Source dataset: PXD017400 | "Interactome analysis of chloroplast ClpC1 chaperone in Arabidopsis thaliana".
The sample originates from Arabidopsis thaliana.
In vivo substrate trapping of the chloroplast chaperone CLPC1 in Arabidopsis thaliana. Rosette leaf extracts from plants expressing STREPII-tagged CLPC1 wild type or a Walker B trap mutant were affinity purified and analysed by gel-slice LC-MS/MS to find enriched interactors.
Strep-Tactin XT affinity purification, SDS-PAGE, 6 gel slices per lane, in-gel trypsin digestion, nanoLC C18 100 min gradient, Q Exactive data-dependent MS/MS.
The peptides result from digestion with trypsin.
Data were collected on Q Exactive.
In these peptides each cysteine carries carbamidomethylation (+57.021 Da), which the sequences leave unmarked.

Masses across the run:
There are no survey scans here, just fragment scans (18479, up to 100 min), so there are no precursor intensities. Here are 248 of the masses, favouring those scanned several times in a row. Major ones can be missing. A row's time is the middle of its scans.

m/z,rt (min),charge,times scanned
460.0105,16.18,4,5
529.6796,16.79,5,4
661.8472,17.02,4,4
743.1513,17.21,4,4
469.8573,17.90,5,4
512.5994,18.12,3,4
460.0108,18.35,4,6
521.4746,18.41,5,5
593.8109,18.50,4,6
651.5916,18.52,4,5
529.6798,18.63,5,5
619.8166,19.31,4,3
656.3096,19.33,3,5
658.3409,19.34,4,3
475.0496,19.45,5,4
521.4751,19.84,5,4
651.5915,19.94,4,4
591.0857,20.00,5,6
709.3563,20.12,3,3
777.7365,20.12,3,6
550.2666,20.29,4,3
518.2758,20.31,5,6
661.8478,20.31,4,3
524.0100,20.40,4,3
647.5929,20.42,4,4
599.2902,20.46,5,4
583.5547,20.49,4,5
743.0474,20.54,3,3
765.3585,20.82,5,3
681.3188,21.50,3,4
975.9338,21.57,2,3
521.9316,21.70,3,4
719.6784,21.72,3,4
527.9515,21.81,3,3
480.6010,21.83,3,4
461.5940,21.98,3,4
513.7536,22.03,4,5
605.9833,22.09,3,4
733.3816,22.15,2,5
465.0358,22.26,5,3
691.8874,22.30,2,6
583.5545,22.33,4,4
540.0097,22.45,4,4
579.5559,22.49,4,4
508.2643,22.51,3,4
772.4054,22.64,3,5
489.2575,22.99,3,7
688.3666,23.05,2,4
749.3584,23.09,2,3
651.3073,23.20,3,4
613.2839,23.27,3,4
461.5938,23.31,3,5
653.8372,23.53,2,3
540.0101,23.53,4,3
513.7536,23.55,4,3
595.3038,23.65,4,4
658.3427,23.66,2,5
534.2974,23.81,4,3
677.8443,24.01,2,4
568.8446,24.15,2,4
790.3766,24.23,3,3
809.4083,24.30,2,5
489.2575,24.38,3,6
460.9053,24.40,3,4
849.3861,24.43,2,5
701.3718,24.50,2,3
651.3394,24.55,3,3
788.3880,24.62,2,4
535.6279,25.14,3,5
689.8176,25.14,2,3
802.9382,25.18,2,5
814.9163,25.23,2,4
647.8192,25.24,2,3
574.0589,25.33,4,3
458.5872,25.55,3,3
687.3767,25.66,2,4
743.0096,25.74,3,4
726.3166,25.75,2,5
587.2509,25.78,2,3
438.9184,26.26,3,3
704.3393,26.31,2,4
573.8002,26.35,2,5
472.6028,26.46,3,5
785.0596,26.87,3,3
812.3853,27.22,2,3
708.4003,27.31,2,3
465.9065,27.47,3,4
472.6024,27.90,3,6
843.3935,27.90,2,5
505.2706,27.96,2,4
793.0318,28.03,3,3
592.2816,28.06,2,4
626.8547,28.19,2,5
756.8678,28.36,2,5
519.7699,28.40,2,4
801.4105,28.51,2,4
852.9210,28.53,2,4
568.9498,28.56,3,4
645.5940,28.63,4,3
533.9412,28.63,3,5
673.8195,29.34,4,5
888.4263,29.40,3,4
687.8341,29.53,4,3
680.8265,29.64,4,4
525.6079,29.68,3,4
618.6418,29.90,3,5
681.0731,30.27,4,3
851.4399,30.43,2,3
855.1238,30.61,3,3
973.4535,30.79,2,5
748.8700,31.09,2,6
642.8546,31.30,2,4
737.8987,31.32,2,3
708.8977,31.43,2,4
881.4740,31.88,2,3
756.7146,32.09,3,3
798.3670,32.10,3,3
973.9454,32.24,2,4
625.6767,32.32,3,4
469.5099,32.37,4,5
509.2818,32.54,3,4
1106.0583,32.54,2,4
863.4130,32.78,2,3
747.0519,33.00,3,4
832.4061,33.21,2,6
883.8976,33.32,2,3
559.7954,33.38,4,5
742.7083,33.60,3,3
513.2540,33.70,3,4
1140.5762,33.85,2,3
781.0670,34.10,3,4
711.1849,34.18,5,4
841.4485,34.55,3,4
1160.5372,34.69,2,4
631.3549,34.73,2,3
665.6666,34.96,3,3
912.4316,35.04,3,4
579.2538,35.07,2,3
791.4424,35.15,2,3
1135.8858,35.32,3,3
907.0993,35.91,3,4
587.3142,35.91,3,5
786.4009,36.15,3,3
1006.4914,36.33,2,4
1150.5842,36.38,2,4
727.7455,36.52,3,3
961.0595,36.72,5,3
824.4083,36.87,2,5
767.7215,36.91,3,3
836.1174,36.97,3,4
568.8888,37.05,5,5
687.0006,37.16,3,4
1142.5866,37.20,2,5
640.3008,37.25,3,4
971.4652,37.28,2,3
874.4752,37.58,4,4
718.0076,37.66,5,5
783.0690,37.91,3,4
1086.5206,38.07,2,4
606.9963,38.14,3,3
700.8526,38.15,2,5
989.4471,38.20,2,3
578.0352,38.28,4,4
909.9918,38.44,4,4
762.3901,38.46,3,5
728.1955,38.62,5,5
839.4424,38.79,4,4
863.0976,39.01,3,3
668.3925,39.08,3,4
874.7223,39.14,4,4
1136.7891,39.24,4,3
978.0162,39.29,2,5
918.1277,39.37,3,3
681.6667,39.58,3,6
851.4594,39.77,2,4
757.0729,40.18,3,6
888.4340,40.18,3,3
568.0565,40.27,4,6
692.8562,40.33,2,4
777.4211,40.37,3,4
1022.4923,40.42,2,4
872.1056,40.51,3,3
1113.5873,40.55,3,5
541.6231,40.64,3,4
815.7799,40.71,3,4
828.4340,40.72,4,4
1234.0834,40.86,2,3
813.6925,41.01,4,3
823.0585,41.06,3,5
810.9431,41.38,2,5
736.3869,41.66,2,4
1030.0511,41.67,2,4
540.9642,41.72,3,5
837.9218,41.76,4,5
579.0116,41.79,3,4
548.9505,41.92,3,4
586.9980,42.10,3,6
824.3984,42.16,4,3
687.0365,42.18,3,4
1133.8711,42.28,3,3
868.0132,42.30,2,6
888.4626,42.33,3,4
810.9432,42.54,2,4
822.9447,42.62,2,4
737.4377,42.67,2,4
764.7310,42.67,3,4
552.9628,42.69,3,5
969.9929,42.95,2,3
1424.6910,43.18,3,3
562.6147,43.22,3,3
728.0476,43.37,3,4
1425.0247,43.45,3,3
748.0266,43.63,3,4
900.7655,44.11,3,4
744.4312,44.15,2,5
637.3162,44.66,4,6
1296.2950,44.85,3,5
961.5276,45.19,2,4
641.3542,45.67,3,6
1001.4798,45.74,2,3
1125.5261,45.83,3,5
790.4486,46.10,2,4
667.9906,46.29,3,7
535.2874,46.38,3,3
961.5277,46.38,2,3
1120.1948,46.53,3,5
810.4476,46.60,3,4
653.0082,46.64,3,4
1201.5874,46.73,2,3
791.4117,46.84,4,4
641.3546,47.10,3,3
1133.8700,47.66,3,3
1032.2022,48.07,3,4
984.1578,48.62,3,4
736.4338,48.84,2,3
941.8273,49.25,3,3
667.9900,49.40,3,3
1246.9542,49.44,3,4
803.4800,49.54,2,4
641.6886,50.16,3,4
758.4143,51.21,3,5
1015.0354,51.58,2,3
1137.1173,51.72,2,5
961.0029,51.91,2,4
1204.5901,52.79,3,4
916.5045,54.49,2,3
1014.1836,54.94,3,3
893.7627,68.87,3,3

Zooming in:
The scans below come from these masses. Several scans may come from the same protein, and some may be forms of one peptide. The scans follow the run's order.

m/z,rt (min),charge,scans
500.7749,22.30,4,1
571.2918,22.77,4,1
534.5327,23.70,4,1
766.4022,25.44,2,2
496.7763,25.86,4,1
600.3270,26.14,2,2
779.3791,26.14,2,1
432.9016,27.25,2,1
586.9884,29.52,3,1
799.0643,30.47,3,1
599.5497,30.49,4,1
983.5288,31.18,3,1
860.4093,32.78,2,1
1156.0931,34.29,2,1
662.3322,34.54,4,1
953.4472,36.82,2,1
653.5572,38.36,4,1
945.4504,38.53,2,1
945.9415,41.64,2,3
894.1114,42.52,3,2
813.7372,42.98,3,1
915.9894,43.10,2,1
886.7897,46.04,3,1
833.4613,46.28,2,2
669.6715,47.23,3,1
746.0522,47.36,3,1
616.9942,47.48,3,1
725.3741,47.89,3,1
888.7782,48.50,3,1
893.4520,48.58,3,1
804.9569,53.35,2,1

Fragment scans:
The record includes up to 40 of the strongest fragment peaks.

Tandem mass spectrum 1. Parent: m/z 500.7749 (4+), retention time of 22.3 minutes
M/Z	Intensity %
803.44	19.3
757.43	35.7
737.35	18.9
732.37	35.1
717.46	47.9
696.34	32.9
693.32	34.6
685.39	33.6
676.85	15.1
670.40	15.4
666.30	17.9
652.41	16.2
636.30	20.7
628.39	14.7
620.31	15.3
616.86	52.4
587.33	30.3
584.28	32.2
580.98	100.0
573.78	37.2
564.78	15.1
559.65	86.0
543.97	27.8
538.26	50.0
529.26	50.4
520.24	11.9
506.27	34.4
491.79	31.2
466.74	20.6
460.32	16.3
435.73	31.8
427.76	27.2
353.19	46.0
Sequences that fit:
  EIQIM[Oxidation]HHLAGHGSIVTIK: 0.90
From: Calcium-dependent protein kinase 5 (CPK5, Q38871)
Assigned peaks: 616.86 y12^2+; 717.46 y7; 573.78 b10^2+; 506.27 y14^3+; 685.39 y13^2+; 491.79 y10^2+; 543.97 y15^3+; 427.76 y8^2+; 564.78 b10-H2O^2+

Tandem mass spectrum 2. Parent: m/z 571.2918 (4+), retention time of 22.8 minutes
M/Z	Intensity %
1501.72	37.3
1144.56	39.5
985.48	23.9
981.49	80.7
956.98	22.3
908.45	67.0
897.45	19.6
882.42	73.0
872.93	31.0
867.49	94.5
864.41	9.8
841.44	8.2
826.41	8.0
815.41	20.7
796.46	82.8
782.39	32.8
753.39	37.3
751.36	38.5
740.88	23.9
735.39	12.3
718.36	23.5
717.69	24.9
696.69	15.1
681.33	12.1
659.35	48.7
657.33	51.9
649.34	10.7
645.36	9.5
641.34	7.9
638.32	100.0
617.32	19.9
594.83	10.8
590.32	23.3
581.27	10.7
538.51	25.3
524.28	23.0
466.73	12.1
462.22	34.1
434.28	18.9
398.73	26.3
Sequences that fit:
  IQAGPADKPM[Oxidation]IYVEYKGEEK: 0.99
From: Heat shock 70 kDa protein 1 (HSP70-1, P22953)
Assigned peaks: 638.32 y16^3+; 981.49 y8; 882.42 y7; 908.45 y15^2+; 657.33 y17^3+; 1144.56 y9; 751.36 y12^2+; 753.39 y6; 1501.72 y12; 462.22 y4; 872.93 y14^2+; 985.48 y17^2+; 590.32 y5; 956.98 y16^2+; 815.41 y13^2+; 864.41 y7-H2O

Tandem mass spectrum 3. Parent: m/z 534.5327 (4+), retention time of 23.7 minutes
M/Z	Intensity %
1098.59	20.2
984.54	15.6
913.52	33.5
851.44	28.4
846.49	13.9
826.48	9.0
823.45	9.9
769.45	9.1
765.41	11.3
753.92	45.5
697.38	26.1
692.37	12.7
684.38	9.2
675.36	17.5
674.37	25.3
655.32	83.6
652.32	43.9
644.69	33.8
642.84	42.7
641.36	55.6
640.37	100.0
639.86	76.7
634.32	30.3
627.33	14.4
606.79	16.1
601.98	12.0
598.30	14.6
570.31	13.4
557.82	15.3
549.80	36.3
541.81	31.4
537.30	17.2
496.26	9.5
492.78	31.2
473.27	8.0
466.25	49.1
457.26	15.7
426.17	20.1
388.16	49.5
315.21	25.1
Sequences that fit:
  SHYPLGPVWNASGKPASAPAK: 0.99
From: Cyclase-associated protein 1 (CAP1, O65902)
Assigned peaks: 655.32 b6; 641.36 y7; 388.16 b3; 642.84 y13^2+; 549.80 y12^2+; 913.52 y10; 492.78 y11^2+; 634.32 y13-NH3^2+; 851.44 b8; 1098.59 y12; 457.26 y10^2+; 984.54 y11; 598.30 b5; 570.31 a5; 692.37 y14^2+; 823.45 a8; 769.45 y8; 826.48 y9; 473.27 y5

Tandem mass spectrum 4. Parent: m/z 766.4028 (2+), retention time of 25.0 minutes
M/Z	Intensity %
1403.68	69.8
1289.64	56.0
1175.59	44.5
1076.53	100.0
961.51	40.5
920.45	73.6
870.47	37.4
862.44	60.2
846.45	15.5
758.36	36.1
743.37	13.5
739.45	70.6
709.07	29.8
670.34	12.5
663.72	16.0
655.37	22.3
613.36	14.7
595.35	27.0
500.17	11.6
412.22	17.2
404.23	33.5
Sequences that fit:
  KNNVDVVIMDTAGR: 0.99
From: Signal recognition particle subunit SRP54, chloroplastic (FFC, P37107)
Assigned peaks: 1076.53 y10; 1403.68 y13; 862.44 y8; 1289.64 y12; 1175.59 y11; 961.51 y9; 404.23 y4; 670.34 b6

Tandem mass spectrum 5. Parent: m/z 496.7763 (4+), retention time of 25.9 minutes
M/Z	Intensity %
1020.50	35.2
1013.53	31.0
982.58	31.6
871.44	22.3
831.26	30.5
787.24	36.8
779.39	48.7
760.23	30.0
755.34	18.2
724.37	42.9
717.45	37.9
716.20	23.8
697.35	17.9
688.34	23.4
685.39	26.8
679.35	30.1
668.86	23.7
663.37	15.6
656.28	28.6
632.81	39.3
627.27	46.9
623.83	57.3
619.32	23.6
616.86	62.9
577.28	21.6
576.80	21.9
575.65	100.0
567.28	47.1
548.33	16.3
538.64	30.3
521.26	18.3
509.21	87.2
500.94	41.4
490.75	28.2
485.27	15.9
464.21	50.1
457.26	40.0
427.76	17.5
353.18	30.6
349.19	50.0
Against scan 1, the neutral mass is about 15.99 Da lighter. Shared peaks include that scan's y7, y8^2+, y12^2+ and y13^2+. Shifted by that mass, divided by the ion's charge: scan 1's y14^3+ to 500.94, y15^3+ to 538.64.
Sequences that fit:
  EIQIMHHLAGHGSIVTIK: 0.90
From: Calcium-dependent protein kinase 5 (CPK5, Q38871)
Assigned peaks: 616.86 y12^2+; 500.94 y14^3+; 457.26 y13^3+; 717.45 y7; 982.58 y10; 353.18 b3-H2O; 538.64 y15^3+; 685.39 y13^2+; 871.44 b7-H2O; 697.35 b13-H2O^2+; 427.76 y8^2+; 548.33 y11^2+

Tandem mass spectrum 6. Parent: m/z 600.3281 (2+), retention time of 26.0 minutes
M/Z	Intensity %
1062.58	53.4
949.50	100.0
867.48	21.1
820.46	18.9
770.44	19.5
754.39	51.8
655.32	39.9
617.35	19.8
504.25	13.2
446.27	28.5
Sequences that fit:
  HIEFQVLADK: 0.99
From: Biotin carboxylase, chloroplastic (CAC2, O04983)
Assigned peaks: 949.50 y8; 1062.58 y9; 754.39 b6; 655.32 b5; 867.48 b7; 820.46 y7

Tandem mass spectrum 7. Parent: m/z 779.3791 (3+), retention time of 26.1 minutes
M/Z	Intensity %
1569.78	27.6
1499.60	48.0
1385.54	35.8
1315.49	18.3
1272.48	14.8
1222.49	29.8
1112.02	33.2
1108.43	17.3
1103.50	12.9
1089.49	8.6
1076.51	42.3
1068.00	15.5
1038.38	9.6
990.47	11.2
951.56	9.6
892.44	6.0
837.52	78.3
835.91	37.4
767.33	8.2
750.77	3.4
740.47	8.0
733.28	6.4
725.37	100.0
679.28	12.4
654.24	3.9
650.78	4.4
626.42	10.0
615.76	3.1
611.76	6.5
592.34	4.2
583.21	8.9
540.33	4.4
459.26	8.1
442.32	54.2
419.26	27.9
Sequences that fit:
  IAGDTGDHPDENYNPNALPVVK: 0.90
From: Rhamnogalacturonase A/B/Epimerase-like pectate lyase domain-containing protein (AN1_LOCUS19115, A0A654FS51)
Assigned peaks: 837.52 y8; 1499.60 b14; 1076.51 y20^2+; 1385.54 b13; 1112.02 y21^2+; 1222.49 b12; 419.26 y8^2+; 1569.78 y14; 1068.00 y20-NH3^2+; 1103.50 y21-NH3^2+; 990.47 y18^2+; 626.42 y6; 951.56 y9; 767.33 b8; 740.47 y7; 611.76 b12^2+; 733.28 PDENYN internal; 592.34 PNALPV internal

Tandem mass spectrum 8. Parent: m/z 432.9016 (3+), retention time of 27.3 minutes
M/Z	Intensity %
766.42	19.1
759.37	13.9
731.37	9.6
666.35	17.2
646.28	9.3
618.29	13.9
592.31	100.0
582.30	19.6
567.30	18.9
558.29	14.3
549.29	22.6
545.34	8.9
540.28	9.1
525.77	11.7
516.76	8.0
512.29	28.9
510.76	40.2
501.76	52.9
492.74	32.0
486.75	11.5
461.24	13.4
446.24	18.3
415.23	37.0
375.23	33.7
Sequences that fit: unknown

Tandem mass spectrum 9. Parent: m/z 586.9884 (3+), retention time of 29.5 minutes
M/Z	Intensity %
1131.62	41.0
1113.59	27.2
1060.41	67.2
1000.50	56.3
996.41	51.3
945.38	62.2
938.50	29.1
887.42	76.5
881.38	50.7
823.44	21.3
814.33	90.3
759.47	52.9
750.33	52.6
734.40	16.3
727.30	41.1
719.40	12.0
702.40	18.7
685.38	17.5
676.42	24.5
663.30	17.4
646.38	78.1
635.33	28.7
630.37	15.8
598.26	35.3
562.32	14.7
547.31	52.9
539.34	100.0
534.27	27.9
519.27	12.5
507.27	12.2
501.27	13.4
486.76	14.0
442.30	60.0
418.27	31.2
Sequences that fit:
  LEEQKGSDILVEAISK: 0.99
From: Granule-bound starch synthase 1, chloroplastic/amyloplastic (GBSS1, Q9MAQ0)
Assigned peaks: 646.38 y6; 887.42 b8; 1000.50 b9; 547.31 y5; 759.47 y7; 1131.62 y11; 418.27 y4; 1113.59 b10; 823.44 y15^2+; 630.37 y12^2+

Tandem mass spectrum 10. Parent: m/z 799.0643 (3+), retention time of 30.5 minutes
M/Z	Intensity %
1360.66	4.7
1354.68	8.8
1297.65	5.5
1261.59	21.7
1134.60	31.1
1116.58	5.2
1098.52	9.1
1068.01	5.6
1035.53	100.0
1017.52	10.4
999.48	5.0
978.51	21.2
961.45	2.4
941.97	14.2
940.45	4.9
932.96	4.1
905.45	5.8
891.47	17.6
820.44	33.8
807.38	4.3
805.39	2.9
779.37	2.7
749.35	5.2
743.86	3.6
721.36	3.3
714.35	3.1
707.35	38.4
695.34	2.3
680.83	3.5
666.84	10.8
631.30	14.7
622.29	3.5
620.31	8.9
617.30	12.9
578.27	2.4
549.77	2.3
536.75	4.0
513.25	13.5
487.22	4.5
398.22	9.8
Sequences that fit:
  FLHDPSKDTGYVGSALSSNMIR: 0.99
From: Selenium-binding protein 2 (SBP2, Q93WN0)
Assigned peaks: 1035.53 y10; 707.35 y6; 820.44 y7; 1134.60 y11; 1261.59 b11; 978.51 y9; 891.47 y8; 631.30 b11^2+; 941.97 y18^2+; 513.25 b4; 1017.52 y10-H2O; 398.22 b3; 1098.52 b10; 1354.68 y13; 1068.01 y20^2+; 1297.65 y12; 1116.58 y11-H2O; 999.48 y19^2+; 940.45 b8; 1360.66 b12; 932.96 y18-H2O^2+; 743.86 b14-H2O^2+; 622.29 b11-H2O^2+; 680.83 b12^2+; 779.37 b15-H2O^2+; 549.77 b10^2+

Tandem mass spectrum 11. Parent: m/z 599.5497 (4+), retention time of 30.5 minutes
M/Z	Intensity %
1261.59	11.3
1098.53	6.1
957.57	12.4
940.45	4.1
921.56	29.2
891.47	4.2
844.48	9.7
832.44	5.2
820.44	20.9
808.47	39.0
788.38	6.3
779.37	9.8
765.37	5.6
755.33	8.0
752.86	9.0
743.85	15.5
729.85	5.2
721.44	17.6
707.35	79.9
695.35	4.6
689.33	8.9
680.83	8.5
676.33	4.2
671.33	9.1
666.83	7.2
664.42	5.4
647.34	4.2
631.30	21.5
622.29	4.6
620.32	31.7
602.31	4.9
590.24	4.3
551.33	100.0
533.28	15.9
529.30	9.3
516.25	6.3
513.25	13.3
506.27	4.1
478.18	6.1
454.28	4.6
The same neutral mass as scan 10, in a different charge state and at about the same time. Shared peaks include scan 10's b8, b10, b11, b11^2+, b12^2+, y6, y7 and y8.
Sequences that fit:
  FLHDPSKDTGYVGSALSSNMIR: 0.90
From: Selenium-binding protein 2 (SBP2, Q93WN0)
Assigned peaks: 707.35 y6; 620.32 y5; 631.30 b11^2+; 820.44 y7; 533.28 y4; 743.85 b14-H2O^2+; 513.25 b4; 1261.59 b11; 779.37 b15-H2O^2+; 752.86 b14^2+; 680.83 b12^2+; 788.38 b15^2+; 1098.53 b10; 602.31 y5-H2O; 622.29 b11-H2O^2+; 891.47 y8; 940.45 b8

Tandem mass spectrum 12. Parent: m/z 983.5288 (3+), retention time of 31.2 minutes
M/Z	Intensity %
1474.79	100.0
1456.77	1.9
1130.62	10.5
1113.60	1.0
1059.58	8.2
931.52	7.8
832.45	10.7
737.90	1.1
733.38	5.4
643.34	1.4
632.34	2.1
Sequences that fit:
  SPSLM[Oxidation]LVGKLIDGFLAEIASDANLKSDK: 0.60
From: BTB/POZ domain-containing protein At5g66560 (At5g66560, Q94A73), if the peptide is right
Assigned peaks: 1474.79 b14; 1456.77 b14-H2O; 737.90 b14^2+

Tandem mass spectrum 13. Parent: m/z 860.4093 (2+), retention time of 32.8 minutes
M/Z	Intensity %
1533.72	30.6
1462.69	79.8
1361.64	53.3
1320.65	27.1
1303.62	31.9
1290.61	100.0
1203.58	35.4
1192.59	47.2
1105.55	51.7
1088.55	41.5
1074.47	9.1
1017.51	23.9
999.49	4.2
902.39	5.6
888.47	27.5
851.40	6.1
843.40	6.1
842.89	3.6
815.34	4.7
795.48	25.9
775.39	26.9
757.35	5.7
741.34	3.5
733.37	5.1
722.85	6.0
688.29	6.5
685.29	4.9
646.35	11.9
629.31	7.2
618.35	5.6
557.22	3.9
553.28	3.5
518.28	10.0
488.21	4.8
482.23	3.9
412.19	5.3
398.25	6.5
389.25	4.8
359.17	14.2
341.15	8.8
Sequences that fit:
  WATASDAEIEQELEK: 0.99
From: Glutamate--tRNA ligase, chloroplastic/mitochondrial (OVA3, Q9FEA2)
Assigned peaks: 1290.61 y11; 1462.69 y13; 1361.64 y12; 1088.55 y9; 1203.58 y10; 1533.72 y14; 888.47 y7; 775.39 y6; 1017.51 y8; 359.17 b3; 646.35 y5; 518.28 y4; 1074.47 b10; 629.31 y5-NH3; 851.40 parent-H2O^2+; 722.85 y13-H2O^2+; 412.19 b4-H2O; 685.29 b7-H2O; 999.49 y8-H2O

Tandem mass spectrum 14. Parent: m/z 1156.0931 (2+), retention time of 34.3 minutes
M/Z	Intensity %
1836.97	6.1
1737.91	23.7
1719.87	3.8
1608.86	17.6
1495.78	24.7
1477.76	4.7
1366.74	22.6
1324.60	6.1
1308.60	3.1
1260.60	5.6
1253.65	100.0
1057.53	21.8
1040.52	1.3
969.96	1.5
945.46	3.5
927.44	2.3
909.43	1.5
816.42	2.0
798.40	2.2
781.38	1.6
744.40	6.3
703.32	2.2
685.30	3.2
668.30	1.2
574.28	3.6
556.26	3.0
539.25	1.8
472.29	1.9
Sequences that fit:
  STATNVEIELPVPTDASNPTVR: 0.90
From: AP-1 complex subunit mu-2 (AP1M2, O22715)
Assigned peaks: 1253.65 y12; 1495.78 y14; 1737.91 y16; 1366.74 y13; 1057.53 y10; 1608.86 y15; 744.40 y7; 1836.97 y17; 1477.76 y14-H2O; 574.28 b6; 945.46 b9; 927.44 b9-H2O; 798.40 b8-H2O; 703.32 b7; 816.42 b8; 472.29 y4; 1040.52 b10-H2O

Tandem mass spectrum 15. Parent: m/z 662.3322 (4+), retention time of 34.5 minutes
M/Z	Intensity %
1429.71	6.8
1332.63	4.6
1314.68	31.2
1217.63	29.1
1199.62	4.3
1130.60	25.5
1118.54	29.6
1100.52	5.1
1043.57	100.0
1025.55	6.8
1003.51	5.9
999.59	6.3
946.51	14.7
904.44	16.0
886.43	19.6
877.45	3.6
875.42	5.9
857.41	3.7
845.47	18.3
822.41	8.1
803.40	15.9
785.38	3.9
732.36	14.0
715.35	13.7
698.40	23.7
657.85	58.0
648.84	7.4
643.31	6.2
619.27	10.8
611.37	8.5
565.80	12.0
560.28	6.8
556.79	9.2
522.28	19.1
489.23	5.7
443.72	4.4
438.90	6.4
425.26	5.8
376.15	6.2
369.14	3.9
Sequences that fit:
  DKPDYLATVDVDPSSPTFSSVIHR: 0.99
From: Selenium-binding protein 2 (SBP2, Q93WN0)
Assigned peaks: 1043.57 y9; 657.85 y12^2+; 1314.68 y12; 1118.54 b10; 1130.60 y10; 698.40 y6; 886.43 b8-H2O; 522.28 y9^2+; 845.47 y7; 904.44 b8; 803.40 b7; 946.51 y8; 732.36 b6; 715.35 b13^2+; 565.80 y10^2+; 619.27 b5; 556.79 y10-H2O^2+; 611.37 y5; 822.41 y15^2+; 648.84 y12-H2O^2+; 1025.55 y9-H2O; 1429.71 b13; 560.28 PDYLA internal; 438.90 y12^3+; 1003.51 b9; 425.26 y3; 1100.52 b10-H2O; 1332.63 b12; 443.72 b8-H2O^2+; 785.38 b7-H2O

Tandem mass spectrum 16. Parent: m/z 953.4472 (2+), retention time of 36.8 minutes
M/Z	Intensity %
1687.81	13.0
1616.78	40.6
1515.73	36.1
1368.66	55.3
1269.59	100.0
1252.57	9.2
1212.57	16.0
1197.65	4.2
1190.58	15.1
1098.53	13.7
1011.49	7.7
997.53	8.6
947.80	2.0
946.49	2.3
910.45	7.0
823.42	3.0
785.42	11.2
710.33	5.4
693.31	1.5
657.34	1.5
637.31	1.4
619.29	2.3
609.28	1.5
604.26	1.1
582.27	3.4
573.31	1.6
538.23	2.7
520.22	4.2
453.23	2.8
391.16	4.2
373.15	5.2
Sequences that fit:
  M[Oxidation]AATFVGNSTSIQEMFR: 0.75
  MASTFVGNSTSIQEMFR: 0.25
Different peptides fit this precursor.
From: Tubulin beta-5 chain (TUBB5, P29513), if the peptide is right
Assigned peaks for the first candidate: 1269.59 y11; 1368.66 y12; 1616.78 y14; 1515.73 y13; 1212.57 y10; 1098.53 y9; 1687.81 y15; 1252.57 y11-NH3; 1011.49 y8; 910.45 y7; 710.33 y5; 373.15 b4-H2O; 520.22 b5-H2O; 582.27 y4; 823.42 y6; 453.23 y3; 538.23 b5; 619.29 b6-H2O; 573.31 b6-CH4SO; 693.31 y5-NH3; 637.31 b6

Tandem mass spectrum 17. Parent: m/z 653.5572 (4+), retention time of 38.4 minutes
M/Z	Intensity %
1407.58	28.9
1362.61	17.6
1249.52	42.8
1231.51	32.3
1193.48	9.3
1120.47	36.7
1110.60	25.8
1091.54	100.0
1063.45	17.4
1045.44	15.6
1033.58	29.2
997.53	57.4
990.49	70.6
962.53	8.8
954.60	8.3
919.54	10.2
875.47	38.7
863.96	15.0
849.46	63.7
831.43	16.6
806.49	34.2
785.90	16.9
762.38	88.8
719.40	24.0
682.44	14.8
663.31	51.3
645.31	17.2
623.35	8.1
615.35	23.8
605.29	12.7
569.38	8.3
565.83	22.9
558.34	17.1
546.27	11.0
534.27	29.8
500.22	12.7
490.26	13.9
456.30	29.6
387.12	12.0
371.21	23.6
Sequences that fit:
  SAESFAEHFTNEGLTDLVEYHSK: 0.90
From: Gb|AAD26879.1 (Q9FG63)
Assigned peaks: 1091.54 y9; 762.38 y6; 990.49 y8; 663.31 y5; 875.47 y7; 534.27 y4; 1407.58 b13; 371.21 y3; 645.31 y5-H2O; 546.27 y9^2+

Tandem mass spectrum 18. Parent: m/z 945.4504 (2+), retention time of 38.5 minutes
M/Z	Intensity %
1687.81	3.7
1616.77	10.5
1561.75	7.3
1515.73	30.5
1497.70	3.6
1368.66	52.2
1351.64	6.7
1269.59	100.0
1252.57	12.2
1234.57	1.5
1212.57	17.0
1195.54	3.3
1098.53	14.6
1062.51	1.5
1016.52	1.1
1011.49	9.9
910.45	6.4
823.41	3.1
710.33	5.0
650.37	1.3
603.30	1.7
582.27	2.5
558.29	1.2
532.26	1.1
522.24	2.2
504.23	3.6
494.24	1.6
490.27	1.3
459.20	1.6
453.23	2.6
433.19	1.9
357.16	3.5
Sequences that fit:
  MAATFVGNSTSIQEMFR: 0.99
From: Tubulin beta-5 chain (TUBB5, P29513)
Assigned peaks: 1269.59 y11; 1368.66 y12; 1515.73 y13; 1212.57 y10; 1098.53 y9; 1252.57 y11-NH3; 1616.77 y14; 1011.49 y8; 1351.64 y12-NH3; 910.45 y7; 710.33 y5; 1687.81 y15; 504.23 b5-H2O; 357.16 b4-H2O; 1195.54 y10-NH3; 823.41 y6; 453.23 y3; 582.27 y4; 522.24 b5; 603.30 b6-H2O; 494.24 a5

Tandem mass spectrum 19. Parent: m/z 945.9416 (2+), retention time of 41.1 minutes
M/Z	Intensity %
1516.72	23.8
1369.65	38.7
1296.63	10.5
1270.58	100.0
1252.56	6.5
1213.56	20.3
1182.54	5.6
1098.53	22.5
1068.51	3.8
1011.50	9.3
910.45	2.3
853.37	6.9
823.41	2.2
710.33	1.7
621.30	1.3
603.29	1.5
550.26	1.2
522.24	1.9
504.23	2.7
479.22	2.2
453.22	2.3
Against scan 18, the neutral mass is about 0.98 Da heavier. Shared peaks include that scan's b5, y5, y6, y7, y8 and y9. Shifted by that mass: that scan's y10 to 1213.56, y11 to 1270.58, y12 to 1369.65, y13 to 1516.72.
Sequences that fit:
  MAATFVGN[Deamidated]STSIQEMFR: 0.99
From: Tubulin beta-5 chain (TUBB5, P29513)
Assigned peaks: 1270.58 y11; 1369.65 y12; 1516.72 y13; 1098.53 y9; 1213.56 y10; 1011.50 y8; 1252.56 y11-H2O; 504.23 b5-H2O; 910.45 y7; 823.41 y6; 522.24 b5; 710.33 y5; 603.29 b6-H2O; 621.30 b6

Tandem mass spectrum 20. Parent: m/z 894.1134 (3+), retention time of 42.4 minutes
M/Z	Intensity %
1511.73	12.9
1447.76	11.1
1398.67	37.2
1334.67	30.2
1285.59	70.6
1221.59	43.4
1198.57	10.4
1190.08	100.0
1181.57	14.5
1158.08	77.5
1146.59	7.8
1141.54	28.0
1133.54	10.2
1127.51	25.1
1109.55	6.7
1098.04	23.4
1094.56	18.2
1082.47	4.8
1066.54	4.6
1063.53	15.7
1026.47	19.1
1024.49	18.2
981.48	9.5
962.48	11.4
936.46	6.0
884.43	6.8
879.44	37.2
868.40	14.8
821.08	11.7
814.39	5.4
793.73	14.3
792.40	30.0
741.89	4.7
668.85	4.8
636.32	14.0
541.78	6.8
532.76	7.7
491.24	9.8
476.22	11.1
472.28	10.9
Sequences that fit:
  LSTPSFGDLNHLISATM[Oxidation]SGVTCSLR: 0.99
From: Tubulin beta-5 chain (TUBB5, P29513) (or a close relative)
Assigned peaks: 1190.08 y22^2+; 1158.08 y22-CH4SO^2+; 1285.59 y12; 1221.59 y12-CH4SO; 879.44 y8; 1398.67 y13; 1334.67 y13-CH4SO; 792.40 y7; 1141.54 y21^2+; 1127.51 y10; 1098.04 y20^2+; 1026.47 y9; 1024.49 y19^2+; 1063.53 y10-CH4SO; 1181.57 y22-NH3^2+; 636.32 y5; 1511.73 y14; 962.48 y9-CH4SO; 1447.76 y14-CH4SO; 1198.57 y11; 1109.55 y21-CH4SO^2+; 936.46 b18-NH3^2+; 741.89 b14^2+

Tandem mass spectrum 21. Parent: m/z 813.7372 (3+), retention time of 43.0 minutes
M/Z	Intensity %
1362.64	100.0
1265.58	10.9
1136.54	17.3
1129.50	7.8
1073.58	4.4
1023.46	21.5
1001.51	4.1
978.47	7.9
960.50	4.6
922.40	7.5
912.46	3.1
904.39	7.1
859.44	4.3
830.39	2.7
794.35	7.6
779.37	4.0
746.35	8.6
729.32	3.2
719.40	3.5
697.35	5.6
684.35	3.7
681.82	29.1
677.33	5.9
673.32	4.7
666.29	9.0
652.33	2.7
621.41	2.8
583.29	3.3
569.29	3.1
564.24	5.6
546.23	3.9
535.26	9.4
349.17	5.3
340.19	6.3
Sequences that fit:
  GSQQYISLTVPELTQQMWDSK: 0.99
From: Tubulin beta-5 chain (TUBB5, P29513)
Assigned peaks: 1362.64 y11; 681.82 y11^2+; 1023.46 y8; 1136.54 y9; 1265.58 y10; 535.26 y4; 666.29 y5; 746.35 b7-H2O; 794.35 y6; 922.40 y7; 904.39 y7-H2O; 340.19 PEL internal; 677.33 b6; 564.24 b5; 697.35 PELTQQ internal; 349.17 y3; 546.23 b5-H2O

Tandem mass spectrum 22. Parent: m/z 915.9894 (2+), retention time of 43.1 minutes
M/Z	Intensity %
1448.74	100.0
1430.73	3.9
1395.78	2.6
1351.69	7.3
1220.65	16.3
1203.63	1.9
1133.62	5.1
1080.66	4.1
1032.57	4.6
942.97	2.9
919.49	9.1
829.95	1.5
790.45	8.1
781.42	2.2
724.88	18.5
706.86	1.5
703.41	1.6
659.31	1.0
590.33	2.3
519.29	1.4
Sequences that fit:
  ATPLPMSTLESLASSAVR: 0.99
From: Pyruvate kinase (At5g63680, Q0WN17)
Assigned peaks: 1448.74 y14; 724.88 y14^2+; 1220.65 y12; 919.49 y9; 790.45 y8; 1351.69 y13; 1133.62 y11; 1032.57 y10; 1430.73 y14-H2O; 590.33 y6; 781.42 y15^2+; 1203.63 y12-NH3; 703.41 y7; 829.95 y16^2+; 519.29 y5; 659.31 PMSTLE internal

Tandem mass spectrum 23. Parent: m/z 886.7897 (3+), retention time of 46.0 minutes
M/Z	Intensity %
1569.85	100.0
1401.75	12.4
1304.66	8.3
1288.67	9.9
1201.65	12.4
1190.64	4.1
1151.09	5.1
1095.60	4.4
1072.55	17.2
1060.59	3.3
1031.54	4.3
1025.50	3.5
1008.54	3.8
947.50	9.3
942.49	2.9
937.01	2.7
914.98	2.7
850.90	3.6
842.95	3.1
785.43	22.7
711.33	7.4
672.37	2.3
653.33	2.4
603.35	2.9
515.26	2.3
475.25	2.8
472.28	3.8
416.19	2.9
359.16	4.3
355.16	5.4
Sequences that fit:
  NLMGVMEGGSIPALSGLEDALKAEQK: 0.90
From: Signal recognition particle subunit SRP54, chloroplastic (FFC, P37107)
Assigned peaks: 1569.85 y15; 785.43 y15^2+; 1072.55 y21^2+; 1201.65 y11; 1401.75 y13; 1288.67 y12; 1031.54 y9; 942.49 y19^2+; 416.19 b4; 603.35 y5; 475.25 y4; 515.26 b5

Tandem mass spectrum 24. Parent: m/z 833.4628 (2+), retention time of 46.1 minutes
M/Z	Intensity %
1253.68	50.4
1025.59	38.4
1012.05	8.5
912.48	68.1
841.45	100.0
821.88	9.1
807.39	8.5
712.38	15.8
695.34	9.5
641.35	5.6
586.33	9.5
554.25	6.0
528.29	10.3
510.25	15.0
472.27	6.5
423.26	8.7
Sequences that fit:
  EGIIDLLAPGTYYLK: 0.90
From: Hydroxymethylglutaryl-CoA synthase (HMGS, P54873)
Assigned peaks: 841.45 y7; 912.48 y8; 1253.68 y11; 510.25 b5-H2O; 695.34 PGTYYL internal; 586.33 y4; 423.26 y3; 641.35 b6

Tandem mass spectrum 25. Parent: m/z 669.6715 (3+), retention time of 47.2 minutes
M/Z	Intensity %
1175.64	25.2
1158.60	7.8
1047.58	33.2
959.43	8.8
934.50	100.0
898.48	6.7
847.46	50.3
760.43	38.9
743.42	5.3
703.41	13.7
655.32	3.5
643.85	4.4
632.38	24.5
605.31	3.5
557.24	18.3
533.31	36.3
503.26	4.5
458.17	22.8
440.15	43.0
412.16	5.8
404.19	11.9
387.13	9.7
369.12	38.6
Sequences that fit:
  [Gln->pyro-Glu]-QGMSAVFQQLSSGAVTSGLR: 0.99
From: Cyclase-associated protein 1 (CAP1, O65902)
Assigned peaks: 934.50 y10; 847.46 y9; 760.43 y8; 369.12 b4-H2O; 533.31 y5; 1047.58 y11; 1175.64 y12; 632.38 y6; 458.17 b5; 557.24 b6; 703.41 y7; 404.19 FQQ internal; 387.13 b4; 1158.60 y12-NH3; 743.42 y8-NH3; 503.26 VFQQ internal; 643.85 y13-NH3^2+

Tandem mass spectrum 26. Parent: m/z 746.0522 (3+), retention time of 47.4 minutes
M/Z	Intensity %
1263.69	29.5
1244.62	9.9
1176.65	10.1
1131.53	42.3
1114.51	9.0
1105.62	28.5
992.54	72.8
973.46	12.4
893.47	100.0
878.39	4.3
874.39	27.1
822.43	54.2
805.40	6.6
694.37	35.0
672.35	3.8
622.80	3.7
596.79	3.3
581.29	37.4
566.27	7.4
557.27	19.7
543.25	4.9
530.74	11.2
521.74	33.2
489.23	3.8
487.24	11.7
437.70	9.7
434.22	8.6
Sequences that fit:
  DSGKTEQQVSALVAQIFQMR: 0.99
From: Signal recognition particle subunit SRP54, chloroplastic (FFC, P37107)
Assigned peaks: 893.47 y7; 992.54 y8; 822.43 y6; 1131.53 b11; 581.29 y4; 694.37 y5; 521.74 b10-H2O^2+; 1263.69 y11; 1105.62 y9; 874.39 b8; 557.27 b11-H2O^2+; 973.46 b9; 487.24 b9^2+; 530.74 b10^2+; 1176.65 y10; 1244.62 b12; 437.70 b8^2+; 1114.51 b11-NH3; 434.22 y3; 566.27 b11^2+; 805.40 y6-NH3; 489.23 b5; 672.35 b13^2+; 622.80 b12^2+

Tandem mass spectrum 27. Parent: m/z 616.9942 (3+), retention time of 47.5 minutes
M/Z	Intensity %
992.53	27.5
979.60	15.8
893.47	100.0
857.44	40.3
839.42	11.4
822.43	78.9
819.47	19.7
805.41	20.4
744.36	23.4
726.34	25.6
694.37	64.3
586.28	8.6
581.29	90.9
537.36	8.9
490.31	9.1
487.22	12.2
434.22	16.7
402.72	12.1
Compared with scan 26, this peptide measures about 387.17 Da lighter. The peaks in common include scan 26's y3, y4, y5, y6, y7 and y8. Shifted by that mass: that scan's b8 to 487.22 (b4 here), b9 to 586.28 (b5 here), b11 to 744.36 (b7 here), b12 to 857.44 (b8 here).
Sequences that fit:
  TEQQVSALVAQIFQMR: 0.99
From: Signal recognition particle subunit SRP54, chloroplastic (FFC, P37107)
Assigned peaks: 893.47 y7; 581.29 y4; 822.43 y6; 694.37 y5; 857.44 b8; 992.53 y8; 726.34 b7-H2O; 744.36 b7; 805.41 y6-NH3; 434.22 y3; 487.22 b4; 839.42 b8-H2O; 586.28 b5

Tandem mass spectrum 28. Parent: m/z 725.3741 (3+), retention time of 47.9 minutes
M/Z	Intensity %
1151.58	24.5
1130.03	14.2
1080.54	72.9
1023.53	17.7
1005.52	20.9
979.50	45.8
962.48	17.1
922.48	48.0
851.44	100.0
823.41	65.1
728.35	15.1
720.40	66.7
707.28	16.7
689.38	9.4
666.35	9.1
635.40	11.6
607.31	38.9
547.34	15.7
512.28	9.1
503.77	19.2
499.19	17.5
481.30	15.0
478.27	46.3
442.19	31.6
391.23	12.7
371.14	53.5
Sequences that fit:
  CN[Ammonia-loss]LAGKPVVTATQMLESMIK: 0.75
From: Pyruvate kinase (At5g63680, Q0WN17), if the peptide is right
Assigned peaks: 851.44 y7; 1080.54 y9; 720.40 y6; 823.41 b8; 371.14 b3; 922.48 b9; 478.27 y4; 979.50 y8; 607.31 y5; 1151.58 y10; 1005.52 b10-H2O; 1023.53 b10; 499.19 b5; 962.48 y8-NH3; 391.23 y3; 512.28 b10^2+

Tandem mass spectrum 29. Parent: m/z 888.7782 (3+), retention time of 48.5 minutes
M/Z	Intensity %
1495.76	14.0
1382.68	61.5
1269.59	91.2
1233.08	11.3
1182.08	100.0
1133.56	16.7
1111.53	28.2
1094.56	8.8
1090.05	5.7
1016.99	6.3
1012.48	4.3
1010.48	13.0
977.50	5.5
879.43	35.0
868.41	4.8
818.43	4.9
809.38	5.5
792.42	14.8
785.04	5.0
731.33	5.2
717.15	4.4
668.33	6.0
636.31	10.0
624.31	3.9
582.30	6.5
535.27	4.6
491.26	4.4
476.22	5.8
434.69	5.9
Relative to scan 20, this peptide measures about 16.01 Da lighter. Recurring here: that scan's y5, y7 and y8. Moved by the same mass, divided by the ion's charge: that scan's y9 to 1010.48, y10 to 1111.53, y12 to 1269.59, y13 to 1382.68, y20^2+ to 1090.05.
Sequences that fit:
  LSTPSFGDLNHLISATMSGVTCSLR: 0.99
From: Tubulin beta-5 chain (TUBB5, P29513) (or a close relative)
Assigned peaks: 1182.08 y22^2+; 1269.59 y12; 1382.68 y13; 879.43 y8; 1111.53 y10; 1133.56 y21^2+; 792.42 y7; 1495.76 y14; 1010.48 y9; 636.31 y5; 1090.05 y20^2+; 535.27 y4

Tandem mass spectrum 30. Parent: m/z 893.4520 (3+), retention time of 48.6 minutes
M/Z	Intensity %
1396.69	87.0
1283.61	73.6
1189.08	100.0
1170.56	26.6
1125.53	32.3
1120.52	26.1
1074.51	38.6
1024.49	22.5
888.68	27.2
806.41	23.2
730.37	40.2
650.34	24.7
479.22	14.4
Sequences that fit:
  LSTPSFGDLNHLISATMSGVTCSLR[Methyl]: 0.35
From: Tubulin beta-5 chain (TUBB5, P29513) (or a close relative), if the peptide is right
Assigned peaks: 1189.08 b23^2+; 1396.69 y13; 1283.61 y12; 1125.53 y10; 650.34 y5; 806.41 y7; 1024.49 y9

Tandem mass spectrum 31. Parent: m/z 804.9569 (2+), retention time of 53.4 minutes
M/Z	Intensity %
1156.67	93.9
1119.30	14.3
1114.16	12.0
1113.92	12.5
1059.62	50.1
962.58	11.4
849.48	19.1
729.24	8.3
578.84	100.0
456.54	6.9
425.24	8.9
Sequences that fit:
  [Gln->pyro-Glu]-QLDLPPLYVADLIR: 0.90
From: RNA pseudouridine synthase 6, chloroplastic (At4g21770, Q9SVS0)
Assigned peaks: 578.84 y10^2+; 1156.67 y10; 1059.62 y9; 849.48 y7; 962.58 y8

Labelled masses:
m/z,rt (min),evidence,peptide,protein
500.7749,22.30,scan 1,EIQIM[Oxidation]HHLAGHGSIVTIK,CPK5
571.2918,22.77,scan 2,IQAGPADKPM[Oxidation]IYVEYKGEEK,HSP70-1
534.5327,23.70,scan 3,SHYPLGPVWNASGKPASAPAK,CAP1
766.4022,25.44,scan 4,KNNVDVVIMDTAGR,FFC
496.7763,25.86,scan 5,EIQIMHHLAGHGSIVTIK,CPK5
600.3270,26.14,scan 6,HIEFQVLADK,CAC2
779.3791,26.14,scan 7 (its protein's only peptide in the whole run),IAGDTGDHPDENYNPNALPVVK,Rhamnogalacturonase A/B/Epimerase-like pectate lyase domain-containing protein (A0A654FS51) (rests on one peptide)
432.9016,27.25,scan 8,unassigned,-
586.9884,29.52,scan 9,LEEQKGSDILVEAISK,GBSS1
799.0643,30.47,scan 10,FLHDPSKDTGYVGSALSSNMIR,SBP2
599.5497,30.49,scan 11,FLHDPSKDTGYVGSALSSNMIR,SBP2
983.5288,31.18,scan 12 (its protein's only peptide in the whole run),SPSLM[Oxidation]LVGKLIDGFLAEIASDANLKSDK (uncertain),"At5g66560, if the peptide is right (rests on one peptide)"
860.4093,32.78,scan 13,WATASDAEIEQELEK,OVA3
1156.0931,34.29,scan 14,STATNVEIELPVPTDASNPTVR,AP1M2
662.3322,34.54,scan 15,DKPDYLATVDVDPSSPTFSSVIHR,SBP2
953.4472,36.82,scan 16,M[Oxidation]AATFVGNSTSIQEMFR (uncertain),"TUBB5, if the peptide is right"
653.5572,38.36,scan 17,SAESFAEHFTNEGLTDLVEYHSK,Gb|AAD26879.1 (Q9FG63)
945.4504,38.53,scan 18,MAATFVGNSTSIQEMFR,TUBB5
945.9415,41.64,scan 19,MAATFVGN[Deamidated]STSIQEMFR,TUBB5
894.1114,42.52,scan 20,LSTPSFGDLNHLISATM[Oxidation]SGVTCSLR,TUBB5 (or a close relative)
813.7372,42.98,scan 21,GSQQYISLTVPELTQQMWDSK,TUBB5
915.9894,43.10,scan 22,ATPLPMSTLESLASSAVR,Pyruvate kinase (Q0WN17)
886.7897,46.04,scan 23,NLMGVMEGGSIPALSGLEDALKAEQK,FFC
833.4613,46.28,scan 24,EGIIDLLAPGTYYLK,HMGS
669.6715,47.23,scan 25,[Gln->pyro-Glu]-QGMSAVFQQLSSGAVTSGLR,CAP1
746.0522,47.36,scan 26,DSGKTEQQVSALVAQIFQMR,FFC
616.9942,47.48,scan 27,TEQQVSALVAQIFQMR,FFC
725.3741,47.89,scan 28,CN[Ammonia-loss]LAGKPVVTATQMLESMIK (uncertain),"Pyruvate kinase (Q0WN17), if the peptide is right"
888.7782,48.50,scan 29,LSTPSFGDLNHLISATMSGVTCSLR,TUBB5 (or a close relative)
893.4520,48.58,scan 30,LSTPSFGDLNHLISATMSGVTCSLR[Methyl] (only a guess),"TUBB5 (or a close relative), if the peptide is right"
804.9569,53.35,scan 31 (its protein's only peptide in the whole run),[Gln->pyro-Glu]-QLDLPPLYVADLIR,At4g21770 (rests on one peptide)

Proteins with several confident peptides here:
- Scans 3 and 25: 2 peptides of Cyclase-associated protein 1 (CAP1, O65902). These scans cover residues 211-231 and 260-279 of its 476 residues.
- Scans 4, 23, 26 and 27: 4 peptides of Signal recognition particle subunit SRP54, chloroplastic (FFC, P37107). These scans cover residues 256-269, 480-499 and 504-529 of its 564 residues.
- Scans 10, 11 and 15: 2 peptides of Selenium-binding protein 2 (SBP2, Q93WN0). These scans cover residues 53-76 and 270-291 of its 487 residues.
- Scans 18, 19, 20, 21 and 29: 3 peptides of Tubulin beta-5 chain (TUBB5, P29513). These scans cover residues 218-242, 278-298 and 364-380 of its 449 residues. 1 of the peptides could also come from a close relative. Scans 16 and 30 may belong here too.